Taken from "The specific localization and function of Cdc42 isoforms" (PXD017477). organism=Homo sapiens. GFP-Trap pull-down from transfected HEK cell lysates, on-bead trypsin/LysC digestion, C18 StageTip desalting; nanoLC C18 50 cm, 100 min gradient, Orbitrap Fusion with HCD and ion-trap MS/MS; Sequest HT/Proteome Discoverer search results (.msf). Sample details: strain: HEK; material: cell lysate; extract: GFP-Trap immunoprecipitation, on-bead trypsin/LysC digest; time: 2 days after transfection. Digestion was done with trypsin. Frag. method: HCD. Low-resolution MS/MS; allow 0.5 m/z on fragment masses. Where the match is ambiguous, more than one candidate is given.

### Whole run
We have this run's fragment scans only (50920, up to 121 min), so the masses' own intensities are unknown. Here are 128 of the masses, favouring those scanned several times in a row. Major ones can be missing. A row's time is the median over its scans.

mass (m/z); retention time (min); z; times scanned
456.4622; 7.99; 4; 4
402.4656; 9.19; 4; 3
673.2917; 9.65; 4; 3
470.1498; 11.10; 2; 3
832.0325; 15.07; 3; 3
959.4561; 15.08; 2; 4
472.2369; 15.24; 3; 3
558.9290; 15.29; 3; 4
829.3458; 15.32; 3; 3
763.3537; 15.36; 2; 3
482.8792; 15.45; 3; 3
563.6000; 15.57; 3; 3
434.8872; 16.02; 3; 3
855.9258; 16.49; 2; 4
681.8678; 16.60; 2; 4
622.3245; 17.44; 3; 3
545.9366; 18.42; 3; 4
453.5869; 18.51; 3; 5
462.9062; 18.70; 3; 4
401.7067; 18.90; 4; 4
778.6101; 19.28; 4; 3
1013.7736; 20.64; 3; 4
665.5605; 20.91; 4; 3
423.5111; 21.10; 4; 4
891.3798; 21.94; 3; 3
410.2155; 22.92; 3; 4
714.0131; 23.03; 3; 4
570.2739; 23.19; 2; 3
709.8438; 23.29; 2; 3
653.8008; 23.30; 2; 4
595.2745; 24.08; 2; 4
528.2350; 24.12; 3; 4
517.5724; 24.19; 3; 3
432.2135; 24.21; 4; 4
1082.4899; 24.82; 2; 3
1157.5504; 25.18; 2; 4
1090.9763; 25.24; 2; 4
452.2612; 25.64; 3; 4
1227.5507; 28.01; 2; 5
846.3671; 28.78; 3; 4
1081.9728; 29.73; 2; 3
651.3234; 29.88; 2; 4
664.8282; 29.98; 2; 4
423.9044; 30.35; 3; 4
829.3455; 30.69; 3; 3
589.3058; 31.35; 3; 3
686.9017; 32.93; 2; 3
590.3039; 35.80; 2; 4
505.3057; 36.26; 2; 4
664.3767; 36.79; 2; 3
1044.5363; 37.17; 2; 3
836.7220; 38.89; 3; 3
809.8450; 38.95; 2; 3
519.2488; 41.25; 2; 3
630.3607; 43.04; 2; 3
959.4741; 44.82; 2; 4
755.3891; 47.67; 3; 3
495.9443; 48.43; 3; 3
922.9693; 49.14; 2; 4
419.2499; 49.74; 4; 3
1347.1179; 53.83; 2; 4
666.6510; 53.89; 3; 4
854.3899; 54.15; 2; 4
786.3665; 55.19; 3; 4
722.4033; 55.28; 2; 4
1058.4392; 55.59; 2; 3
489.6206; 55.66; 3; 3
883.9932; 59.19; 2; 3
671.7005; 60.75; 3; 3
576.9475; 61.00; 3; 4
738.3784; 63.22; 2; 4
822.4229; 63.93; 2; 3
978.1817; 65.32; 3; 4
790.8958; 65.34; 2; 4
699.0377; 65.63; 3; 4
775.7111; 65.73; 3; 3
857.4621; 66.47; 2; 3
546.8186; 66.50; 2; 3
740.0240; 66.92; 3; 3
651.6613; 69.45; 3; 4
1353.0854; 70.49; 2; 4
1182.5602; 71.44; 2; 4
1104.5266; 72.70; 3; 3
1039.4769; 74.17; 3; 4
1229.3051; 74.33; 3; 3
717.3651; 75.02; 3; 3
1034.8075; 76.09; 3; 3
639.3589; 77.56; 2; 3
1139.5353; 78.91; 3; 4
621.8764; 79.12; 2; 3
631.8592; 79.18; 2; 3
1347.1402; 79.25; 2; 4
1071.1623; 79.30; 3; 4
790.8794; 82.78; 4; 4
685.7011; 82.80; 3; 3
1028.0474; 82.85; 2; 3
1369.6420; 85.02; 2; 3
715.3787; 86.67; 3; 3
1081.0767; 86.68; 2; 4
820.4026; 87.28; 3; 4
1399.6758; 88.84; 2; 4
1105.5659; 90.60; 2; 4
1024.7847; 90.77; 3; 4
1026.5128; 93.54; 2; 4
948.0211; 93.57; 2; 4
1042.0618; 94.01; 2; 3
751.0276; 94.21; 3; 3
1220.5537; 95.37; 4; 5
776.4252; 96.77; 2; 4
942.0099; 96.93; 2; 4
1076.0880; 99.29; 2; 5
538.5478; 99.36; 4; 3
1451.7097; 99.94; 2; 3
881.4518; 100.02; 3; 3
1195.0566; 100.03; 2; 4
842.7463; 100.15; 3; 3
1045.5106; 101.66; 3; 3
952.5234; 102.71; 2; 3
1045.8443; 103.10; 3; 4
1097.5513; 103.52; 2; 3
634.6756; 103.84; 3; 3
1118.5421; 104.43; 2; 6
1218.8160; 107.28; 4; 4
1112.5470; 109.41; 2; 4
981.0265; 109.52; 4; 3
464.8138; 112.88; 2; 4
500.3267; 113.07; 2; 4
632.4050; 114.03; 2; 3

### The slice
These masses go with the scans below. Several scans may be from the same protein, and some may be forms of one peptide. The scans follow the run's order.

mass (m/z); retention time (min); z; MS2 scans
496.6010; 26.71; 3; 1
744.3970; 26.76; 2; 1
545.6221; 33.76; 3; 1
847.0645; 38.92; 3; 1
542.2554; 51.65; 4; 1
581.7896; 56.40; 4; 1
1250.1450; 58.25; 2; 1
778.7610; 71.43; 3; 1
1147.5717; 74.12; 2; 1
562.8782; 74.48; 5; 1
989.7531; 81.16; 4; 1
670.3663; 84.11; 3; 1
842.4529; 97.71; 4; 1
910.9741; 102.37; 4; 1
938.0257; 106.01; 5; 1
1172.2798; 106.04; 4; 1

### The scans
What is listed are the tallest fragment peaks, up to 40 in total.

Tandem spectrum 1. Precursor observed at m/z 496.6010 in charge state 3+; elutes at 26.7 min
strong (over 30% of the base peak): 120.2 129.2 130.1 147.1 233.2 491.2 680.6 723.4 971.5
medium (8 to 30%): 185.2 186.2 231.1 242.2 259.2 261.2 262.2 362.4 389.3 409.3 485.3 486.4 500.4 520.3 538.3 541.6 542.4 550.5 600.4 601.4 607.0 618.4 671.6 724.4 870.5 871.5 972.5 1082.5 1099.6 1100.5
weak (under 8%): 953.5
Match: KFIQTFGKEFDK
Chance of being right: 0.99
Peaks accounted for: 147.1 y1+ +K, 262.2 y2+ +D, 409.3 y3+ +F, 538.3 y4+ +E, 723.4 y6+ +GK, 362.4 y6++, 242.2 y6+++, 870.5 y7+ +F, 971.5 y8+ +T, 1099.6 y9+ +Q, 550.5 y9++, 607.0 y10++ +I, 680.6 y11++ +F, 389.3 b3+ +KFI, 618.4 b5+ +QT, 129.2 y1-H2O+, 520.3 y4-H2O+, 953.5 y8-H2O+, 1082.5 y9-NH3+, 500.4 b4-NH3+, 600.4 b5-H2O+, 601.4 b5-NH3+, 259.2 b2-NH3+ or b4++, 671.6 b11++ or y11-H2O++, 120.2 imm. F, 724.4 y6+ isotope, 871.5 y7+ isotope, 972.5 y8+ isotope, 1100.5 y9+ isotope

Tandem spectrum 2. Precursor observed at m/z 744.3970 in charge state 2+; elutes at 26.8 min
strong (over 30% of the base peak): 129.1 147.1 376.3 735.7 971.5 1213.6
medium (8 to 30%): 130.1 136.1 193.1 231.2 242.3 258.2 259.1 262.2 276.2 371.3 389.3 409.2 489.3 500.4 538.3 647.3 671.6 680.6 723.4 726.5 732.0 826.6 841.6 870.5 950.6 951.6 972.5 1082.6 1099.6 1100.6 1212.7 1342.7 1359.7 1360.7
Same neutral mass as scan 1, in a different charge state and at about the same time. The peaks in common include scan 1's y2+, y3+, y4+, y6+, y7+, y8+, y9+ and y11++.
Match: KFIQTFGKEFDK
Chance of being right: 0.99
Peaks accounted for: 147.1 y1+ +K, 262.2 y2+ +D, 409.2 y3+ +F, 538.3 y4+ +E, 723.4 y6+ +GK, 870.5 y7+ +F, 971.5 y8+ +T, 1099.6 y9+ +Q, 1212.7 y10+ +I, 1359.7 y11+ +F, 680.6 y11++, 276.2 b2+ +KF, 389.3 b3+ +I, 950.6 b8+, 129.1 y1-H2O+, 1082.6 y9-NH3+, 1342.7 y11-NH3+, 258.2 b2-H2O+, 371.3 b3-H2O+, 500.4 b4-NH3+, 489.3 a4+, 671.6 b11++ or y11-H2O++, 735.7 parent-H2O++, 972.5 y8+ isotope, 1100.6 y9+ isotope, 1360.7 y11+ isotope

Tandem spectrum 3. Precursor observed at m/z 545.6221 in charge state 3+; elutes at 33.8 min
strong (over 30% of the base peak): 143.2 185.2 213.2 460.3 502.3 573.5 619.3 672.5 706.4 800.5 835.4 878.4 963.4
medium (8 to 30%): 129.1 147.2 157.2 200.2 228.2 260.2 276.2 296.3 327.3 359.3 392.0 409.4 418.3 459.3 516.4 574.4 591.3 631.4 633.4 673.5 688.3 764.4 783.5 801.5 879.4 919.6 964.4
Match: SRSQGCSEQVLTVLK
Chance of being right: 0.90
Peaks accounted for: 147.2 y1+ +K, 260.2 y2+ +L, 359.3 y3+ +V, 460.3 y4+ +T, 573.5 y5+ +L, 672.5 y6+ +V, 800.5 y7+ +Q, 459.3 b4+, 516.4 b5+ +G, 619.3 b6+ +C, 706.4 b7+ +S, 835.4 b8+ +E, 418.3 b8++, 963.4 b9+ +Q, 129.1 y1-H2O+, 783.5 y7-NH3+, 392.0 y7-H2O++, 409.4 b8-H2O++, 591.3 a6+, 688.3 b13++ or b7-H2O+, 574.4 y5+ isotope, 673.5 y6+ isotope, 801.5 y7+ isotope, 964.4 b9+ isotope

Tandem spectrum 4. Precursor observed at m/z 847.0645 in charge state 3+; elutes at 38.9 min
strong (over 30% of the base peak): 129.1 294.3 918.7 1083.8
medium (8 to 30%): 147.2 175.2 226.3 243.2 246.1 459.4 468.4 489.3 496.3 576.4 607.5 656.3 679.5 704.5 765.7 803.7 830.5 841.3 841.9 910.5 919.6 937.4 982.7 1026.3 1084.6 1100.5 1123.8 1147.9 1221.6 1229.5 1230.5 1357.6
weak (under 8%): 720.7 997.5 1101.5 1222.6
Match: MNKDSKPPGNLKECSPWMSDFK
Chance of being right: 0.90
Peaks accounted for: 147.2 y1+ +K, 294.3 y2+ +F, 496.3 y4+ +SD, 910.5 y7+ +PWM, 997.5 y8+ +S, 1100.5 y9+ +C, 1229.5 y10+ +E, 1357.6 y11+ +K, 679.5 y11++, 918.7 y16++, 982.7 y17++ +K, 1026.3 y18++ +S, 1083.8 y19++ +D, 1147.9 y20++ +K, 765.7 y20+++, 803.7 y21+++ +N, 246.1 b2+ +MN, 489.3 b4+ +KD, 576.4 b5+ +S, 704.5 b6+ +K, 656.3 b12++, 720.7 b13++ +E, 1123.8 b20++, 129.1 y1-H2O+, 841.3 parent-H2O+++, 1101.5 y9+ isotope, 1230.5 y10+ isotope

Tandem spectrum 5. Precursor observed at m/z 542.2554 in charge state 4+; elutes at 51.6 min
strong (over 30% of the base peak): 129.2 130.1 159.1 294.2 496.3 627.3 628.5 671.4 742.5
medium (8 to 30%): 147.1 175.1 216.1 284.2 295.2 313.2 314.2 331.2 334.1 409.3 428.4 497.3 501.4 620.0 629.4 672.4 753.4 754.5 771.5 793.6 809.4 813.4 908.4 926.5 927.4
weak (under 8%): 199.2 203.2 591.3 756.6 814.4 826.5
Relative to scan 4, this peptide measures about 373.18 Da lighter. Shared peaks include scan 4's y1+, y2+ and y4+. Shifted by that mass: that scan's b5+ to 203.2 (b2+ here), b6+ to 331.2 (b3+ here).
Match: DSKPPGNLKECSPWMSDFK
Chance of being right: 0.90
Peaks accounted for: 147.1 y1+ +K, 294.2 y2+ +F, 409.3 y3+ +D, 496.3 y4+ +S, 627.3 y5+ +M, 813.4 y6+ +W, 203.2 b2+ +DS, 331.2 b3+ +K, 809.4 b8+, 129.2 y1-H2O+, 313.2 b3-H2O+, 620.0 b12-H2O++, 175.1 a2+, 159.1 imm. W, 497.3 y4+ isotope, 814.4 y6+ isotope

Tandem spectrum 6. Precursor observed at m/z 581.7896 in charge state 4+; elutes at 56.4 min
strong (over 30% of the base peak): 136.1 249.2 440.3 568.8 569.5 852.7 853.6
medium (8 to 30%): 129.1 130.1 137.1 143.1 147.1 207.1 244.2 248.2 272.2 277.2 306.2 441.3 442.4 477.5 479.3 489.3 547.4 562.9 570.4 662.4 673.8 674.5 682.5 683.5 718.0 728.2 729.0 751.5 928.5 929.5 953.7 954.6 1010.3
Match: AAYLSDPRAPPCEYKDWLTK
Chance of being right: 0.90
Peaks accounted for: 147.1 y1+ +K, 248.2 y2+ +T, 547.4 y4+ +WL, 662.4 y5+ +D, 477.5 y7++ +YK, 852.7 y14++, 568.8 y14+++, 1010.3 y17++ +LSD, 673.8 y17+++, 728.2 y18+++ +Y, 143.1 b2+ +AA, 306.2 b3+ +Y, 129.1 y1-H2O+, 928.5 b9-NH3+, 953.7 y16++ or y7+, 136.1 imm. Y

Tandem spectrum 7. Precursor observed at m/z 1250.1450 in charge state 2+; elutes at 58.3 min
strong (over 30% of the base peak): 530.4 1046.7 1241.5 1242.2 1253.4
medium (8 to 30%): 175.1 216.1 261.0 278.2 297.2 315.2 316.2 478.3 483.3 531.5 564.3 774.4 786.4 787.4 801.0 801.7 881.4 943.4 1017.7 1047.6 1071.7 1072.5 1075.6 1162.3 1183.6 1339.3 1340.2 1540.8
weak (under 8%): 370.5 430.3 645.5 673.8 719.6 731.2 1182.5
Match: IIANALSSEPACLAEIEEDKARR
Chance of being right: 0.90
Peaks accounted for: 175.1 y1+ +R, 530.4 y4+ +KAR, 645.5 y5+ +D, 774.4 y6+ +E, 801.0 y14++, 483.3 b5+, 943.4 y17-H2O++, 881.4 b9-H2O+, 1241.5 parent-H2O++, 531.5 y4+ isotope

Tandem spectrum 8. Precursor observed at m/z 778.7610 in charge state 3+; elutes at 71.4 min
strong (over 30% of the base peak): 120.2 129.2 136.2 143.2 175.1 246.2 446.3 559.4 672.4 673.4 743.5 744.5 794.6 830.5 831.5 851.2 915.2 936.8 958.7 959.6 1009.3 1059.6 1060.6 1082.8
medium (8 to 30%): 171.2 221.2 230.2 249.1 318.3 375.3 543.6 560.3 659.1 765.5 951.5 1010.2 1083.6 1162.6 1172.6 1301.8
Match: GIFTSEIGTKQITQSALLAEAR
Chance of being right: 0.99
Peaks accounted for: 175.1 y1+ +R, 246.2 y2+ +A, 375.3 y3+ +E, 446.3 y4+ +A, 559.4 y5+ +L, 672.4 y6+ +L, 743.5 y7+ +A, 830.5 y8+ +S, 1059.6 y10+ +TQ, 1172.6 y11+ +I, 765.5 y14++ +TKQ, 915.2 y17++ +EIG, 1009.3 y19++ +TS, 1082.8 y20++ +F, 171.2 b2+ +GI, 318.3 b3+ +F, 1162.6 b11+, 143.2 a2+, 958.7 y9+ or y18++, 120.2 imm. F, 560.3 y5+ isotope, 673.4 y6+ isotope, 744.5 y7+ isotope, 831.5 y8+ isotope, 1060.6 y10+ isotope

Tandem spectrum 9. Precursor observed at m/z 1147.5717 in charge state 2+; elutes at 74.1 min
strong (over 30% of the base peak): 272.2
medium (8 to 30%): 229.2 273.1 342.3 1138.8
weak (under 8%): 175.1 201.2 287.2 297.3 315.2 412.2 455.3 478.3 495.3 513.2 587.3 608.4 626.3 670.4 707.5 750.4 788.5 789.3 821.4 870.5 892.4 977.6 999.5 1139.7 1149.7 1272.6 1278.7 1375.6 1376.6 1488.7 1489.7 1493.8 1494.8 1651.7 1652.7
Match: DLLLNTMSQEEKAAYLSDPR
Chance of being right: 0.99
Peaks accounted for: 175.1 y1+ +R, 272.2 y2+ +P, 587.3 y5+ +LSD, 750.4 y6+ +Y, 821.4 y7+ +A, 892.4 y8+ +A, 1149.7 y10+ +EK, 1278.7 y11+ +E, 1493.8 y13+ +SQ, 229.2 b2+ +DL, 342.3 b3+ +L, 455.3 b4+ +L, 670.4 b6+ +NT, 870.5 b8-H2O+, 999.5 b9-NH3+, 201.2 a2+, 1138.8 parent-H2O++, 1494.8 y13+ isotope

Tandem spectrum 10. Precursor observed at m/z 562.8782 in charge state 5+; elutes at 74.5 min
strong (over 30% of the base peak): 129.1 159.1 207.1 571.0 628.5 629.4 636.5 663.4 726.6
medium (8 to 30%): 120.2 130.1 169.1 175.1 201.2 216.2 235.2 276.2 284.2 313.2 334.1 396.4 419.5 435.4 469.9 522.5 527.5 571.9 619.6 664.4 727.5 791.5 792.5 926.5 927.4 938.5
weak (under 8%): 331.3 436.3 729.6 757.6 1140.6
Against scan 5, this peptide measures about 644.36 Da heavier. The peaks in common include that scan's b3+. Shifted by that mass: scan 5's y1+ to 791.5 (y6+ here), y2+ to 938.5 (y7+ here), y4+ to 1140.6 (y9+ here).
Match: DSKPPGNLKECSPWMSDFKVEFLR
Chance of being right: 0.90
Peaks accounted for: 175.1 y1+ +R, 435.4 y3+ +FL, 663.4 y5+ +VE, 791.5 y6+ +K, 938.5 y7+ +F, 527.5 y8++ +D, 1140.6 y9+ +S, 571.0 y9++, 636.5 y10++ +M, 729.6 y11++ +W, 331.3 b3+ +DSK, 628.5 b12++, 313.2 b3-H2O+, 396.4 y6++ or b8-H2O++, 120.2 imm. F, 159.1 imm. W, 664.4 y5+ isotope, 792.5 y6+ isotope

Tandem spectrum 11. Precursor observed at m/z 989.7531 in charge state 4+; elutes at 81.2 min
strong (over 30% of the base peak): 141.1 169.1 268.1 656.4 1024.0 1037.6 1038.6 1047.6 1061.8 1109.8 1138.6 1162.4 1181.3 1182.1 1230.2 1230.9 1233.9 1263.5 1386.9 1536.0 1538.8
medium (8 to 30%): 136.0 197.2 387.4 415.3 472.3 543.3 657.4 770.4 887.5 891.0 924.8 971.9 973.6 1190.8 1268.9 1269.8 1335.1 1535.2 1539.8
Match: APVFGASWAPLSPHASGSLPSVYHPYIQ(deam)PQGVPPAESR
Chance of being right: 0.45
Lower-ranked matches: APVFGASWAPLSPHASGSLPSVYHPYIQPQGVPPAESR isolated at M+1 0.25; APVFGASWAPLSPHASGSLPSVYHPYIQPQ(deam)GVPPAESR 0.15; something unlisted 0.15
Peaks accounted for under the best match: 656.4 y6+, 1037.6 y10+, 1539.8 y14+, 770.4 y14++, 1061.8 y19++, 1190.8 y22++ +GSL, 1233.9 y23++ +S, 1269.8 y24++ +A, 1386.9 y26++ +PH, 1535.2 y29++ +PLS, 1024.0 y29+++, 1047.6 y30+++ +A, 1138.6 y32+++ +SW, 1181.3 y34+++ +GA, 1263.5 y36+++ +VF, 169.1 b2+ +AP, 268.1 b3+ +V, 415.3 b4+ +F, 472.3 b5+ +G, 543.3 b6+ +A, 887.5 b9+ +SWA, 141.1 a2+, 924.8 y26+++ or b27-H2O+++, 1109.8 y31+++ or y20-H2O++, 1162.4 y21++ or y33+++, 136.0 imm. Y, 657.4 y6+ isotope, 1038.6 y10+ isotope

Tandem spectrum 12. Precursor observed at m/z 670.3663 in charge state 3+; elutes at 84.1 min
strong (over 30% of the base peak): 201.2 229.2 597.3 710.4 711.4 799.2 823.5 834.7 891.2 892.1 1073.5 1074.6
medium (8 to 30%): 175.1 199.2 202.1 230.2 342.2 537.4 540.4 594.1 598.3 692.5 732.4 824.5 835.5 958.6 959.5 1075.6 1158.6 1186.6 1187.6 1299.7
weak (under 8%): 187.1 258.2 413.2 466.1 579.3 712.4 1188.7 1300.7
Match: N(deam)ILAFRDQNILLGTTYR
Chance of being right: 0.98
Peaks accounted for: 175.1 y1+ +R, 540.4 y4+ +TTY, 597.3 y5+ +G, 710.4 y6+ +L, 823.5 y7+ +L, 799.2 y13++, 834.7 y14++ +A, 891.2 y15++ +L, 229.2 b2+ +N(deam)I, 342.2 b3+ +L, 413.2 b4+ +A, 959.5 b8+, 1073.5 b9+ +N, 537.4 b9++, 1186.6 b10+ +I, 594.1 b10++, 1299.7 b11+ +L, 579.3 y5-H2O+, 692.5 y6-H2O+, 201.2 a2+, 1158.6 a10+, 598.3 y5+ isotope, 711.4 y6+ isotope, 824.5 y7+ isotope, 1074.6 b9+ isotope, 1187.6 b10+ isotope, 1300.7 b11+ isotope

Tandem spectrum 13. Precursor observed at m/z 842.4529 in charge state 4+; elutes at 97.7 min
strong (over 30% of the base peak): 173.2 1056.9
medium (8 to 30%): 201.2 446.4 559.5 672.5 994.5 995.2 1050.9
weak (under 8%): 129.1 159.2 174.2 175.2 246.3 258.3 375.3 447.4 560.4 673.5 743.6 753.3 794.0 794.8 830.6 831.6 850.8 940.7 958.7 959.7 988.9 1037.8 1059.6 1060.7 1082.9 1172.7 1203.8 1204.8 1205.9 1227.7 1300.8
Compared with scan 8, the neutral mass is about 1032.52 Da heavier. The peaks in common include scan 8's y4+, y5+, y6+, y7+, y8+, y10+, y11+ and y20++. Shifted by that mass: that scan's b2+ to 1203.8 (b11+ here).
Match: SIGEYDVLRGIFTSEIGTKQITQSALLAEAR
Chance of being right: 0.99
Peaks accounted for: 246.3 y2+ +AR, 375.3 y3+ +E, 446.4 y4+ +A, 559.5 y5+ +L, 672.5 y6+ +L, 743.6 y7+ +A, 830.6 y8+ +S, 1059.6 y10+ +TQ, 1172.7 y11+ +I, 1300.8 y12+ +Q, 794.0 y15++ +GTK, 850.8 y16++ +I, 1082.9 y20++, 994.5 y27+++, 201.2 b2+ +SI, 258.3 b3+ +G, 1203.8 b11+, 940.7 y9-H2O+, 173.2 a2+, 447.4 y4+ isotope, 560.4 y5+ isotope, 673.5 y6+ isotope, 831.6 y8+ isotope, 1060.7 y10+ isotope, 1204.8 b11+ isotope

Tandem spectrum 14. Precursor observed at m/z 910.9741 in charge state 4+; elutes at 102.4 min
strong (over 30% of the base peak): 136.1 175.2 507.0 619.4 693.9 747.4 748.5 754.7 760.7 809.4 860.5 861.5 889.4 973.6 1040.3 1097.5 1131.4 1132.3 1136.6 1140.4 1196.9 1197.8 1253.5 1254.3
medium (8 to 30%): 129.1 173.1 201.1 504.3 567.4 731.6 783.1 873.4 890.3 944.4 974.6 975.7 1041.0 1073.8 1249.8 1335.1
Match: AMHGELQKAILELHYSQELSLLYLLQDDVDR
Chance of being right: 0.90
Peaks accounted for: 175.2 y1+ +R, 504.3 y4+ +DVD, 619.4 y5+ +D, 747.4 y6+ +Q, 860.5 y7+ +L, 973.6 y8+ +L, 1136.6 y9+ +Y, 1249.8 y10+ +L, 1040.3 b18++, 693.9 b18+++, 731.6 b19+++ +L, 1140.4 b20++ +S, 760.7 b20+++, 1196.9 b21++ +L, 1253.5 b22++ +L, 1335.1 b23++ +Y, 136.1 imm. Y, 861.5 y7+ isotope, 974.6 y8+ isotope

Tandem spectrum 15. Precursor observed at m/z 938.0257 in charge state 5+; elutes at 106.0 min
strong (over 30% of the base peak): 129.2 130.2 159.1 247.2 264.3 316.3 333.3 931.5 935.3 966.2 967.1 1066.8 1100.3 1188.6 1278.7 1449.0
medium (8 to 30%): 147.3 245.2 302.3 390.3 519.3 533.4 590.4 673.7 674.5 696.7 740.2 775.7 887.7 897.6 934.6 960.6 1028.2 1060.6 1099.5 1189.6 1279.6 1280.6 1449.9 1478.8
Match: QYDEALNKQDWVDGEPTEAEKDFWELASLDCYNHLAEWK
Chance of being right: 0.90
Peaks accounted for: 147.3 y1+ +K, 333.3 y2+ +W, 533.4 y4+ +AE, 897.6 y7+ +NHL, 1060.6 y8+ +Y, 1278.7 y10+ +DC, 1478.8 y12+ +SL, 740.2 y12++, 775.7 y13++ +A, 1028.2 y26+++, 129.2 y1-H2O+, 130.2 y1-NH3+, 316.3 y2-NH3+, 390.3 b3-NH3+, 519.3 b4-NH3+, 590.4 b5-NH3+, 1188.6 b10-NH3+, 264.3 a2+, 696.7 b11++ or y11++, 887.7 b15-H2O++ or y15-H2O++, 966.2 y24+++ or b24+++, 1099.5 y28+++ or b28+++, 159.1 imm. W, 1189.6 b10-NH3+ isotope, 1279.6 y10+ isotope

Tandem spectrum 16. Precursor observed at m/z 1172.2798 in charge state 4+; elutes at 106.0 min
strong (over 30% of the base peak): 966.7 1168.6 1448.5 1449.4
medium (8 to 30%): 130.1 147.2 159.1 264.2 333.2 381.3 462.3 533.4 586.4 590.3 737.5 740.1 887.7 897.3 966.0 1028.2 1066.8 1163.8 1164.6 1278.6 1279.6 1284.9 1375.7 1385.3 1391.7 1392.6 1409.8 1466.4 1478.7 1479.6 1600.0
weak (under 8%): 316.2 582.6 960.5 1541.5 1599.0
The same neutral mass as scan 15, at another charge and at about the same time. Shared peaks include that scan's y1+, y2+, y4+, y7+, y10+, y12+, y12++ and y26+++.
Match: QYDEALNKQDWVDGEPTEAEKDFWELASLDCYNHLAEWK
Chance of being right: 0.90
Peaks accounted for: 147.2 y1+ +K, 333.2 y2+ +W, 462.3 y3+ +E, 533.4 y4+ +A, 897.3 y7+ +NHL, 1163.8 y9+ +CY, 582.6 y9++, 1278.6 y10+ +D, 1478.7 y12+ +SL, 740.1 y12++, 1284.9 y21++, 1541.5 y26++, 1028.2 y26+++, 1599.0 y27++ +D, 130.1 y1-NH3+, 316.2 y2-NH3+, 590.3 b5-NH3+, 264.2 a2+, 966.0 y24+++ or b24+++, 1391.7 y11+ or b11+, 1448.5 y24++ or b24++, 159.1 imm. W, 1279.6 y10+ isotope, 1479.6 y12+ isotope

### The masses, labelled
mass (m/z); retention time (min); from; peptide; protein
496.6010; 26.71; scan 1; KFIQTFGKEFDK; PRKDC
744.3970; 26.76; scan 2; KFIQTFGKEFDK; PRKDC
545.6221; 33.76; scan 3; SRSQGCSEQVLTVLK; PRKDC
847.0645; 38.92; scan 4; MNKDSKPPGNLKECSPWMSDFK; PRKDC
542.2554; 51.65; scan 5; DSKPPGNLKECSPWMSDFK; PRKDC
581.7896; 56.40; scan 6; AAYLSDPRAPPCEYKDWLTK; PRKDC
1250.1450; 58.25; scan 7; IIANALSSEPACLAEIEEDKARR; PRKDC
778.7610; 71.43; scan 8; GIFTSEIGTKQITQSALLAEAR; PRKDC
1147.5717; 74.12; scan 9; DLLLNTMSQEEKAAYLSDPR; PRKDC
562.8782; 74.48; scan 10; DSKPPGNLKECSPWMSDFKVEFLR; PRKDC
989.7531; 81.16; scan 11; APVFGASWAPLSPHASGSLPSVYHPYIQ(deam)PQGVPPAESR (modification uncertain); HOXB9
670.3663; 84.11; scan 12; N(deam)ILAFRDQNILLGTTYR; PRKDC
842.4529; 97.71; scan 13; SIGEYDVLRGIFTSEIGTKQITQSALLAEAR; PRKDC
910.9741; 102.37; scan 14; AMHGELQKAILELHYSQELSLLYLLQDDVDR; PRKDC
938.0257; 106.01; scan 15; QYDEALNKQDWVDGEPTEAEKDFWELASLDCYNHLAEWK; PRKDC
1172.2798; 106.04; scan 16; QYDEALNKQDWVDGEPTEAEKDFWELASLDCYNHLAEWK; PRKDC

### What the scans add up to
- Scans 1, 2, 3, 4, 5, 6, 7, 8, 9, 10, 12, 13, 14, 15 and 16: 13 peptides of DNA-dependent protein kinase catalytic subunit (PRKDC, P78527). These scans cover residues 2932-2962, 2971-3009, 3068-3098, 3288-3302, 3319-3358, 3631-3642, 3670-3696 and 3814-3845 of its 4128 residues.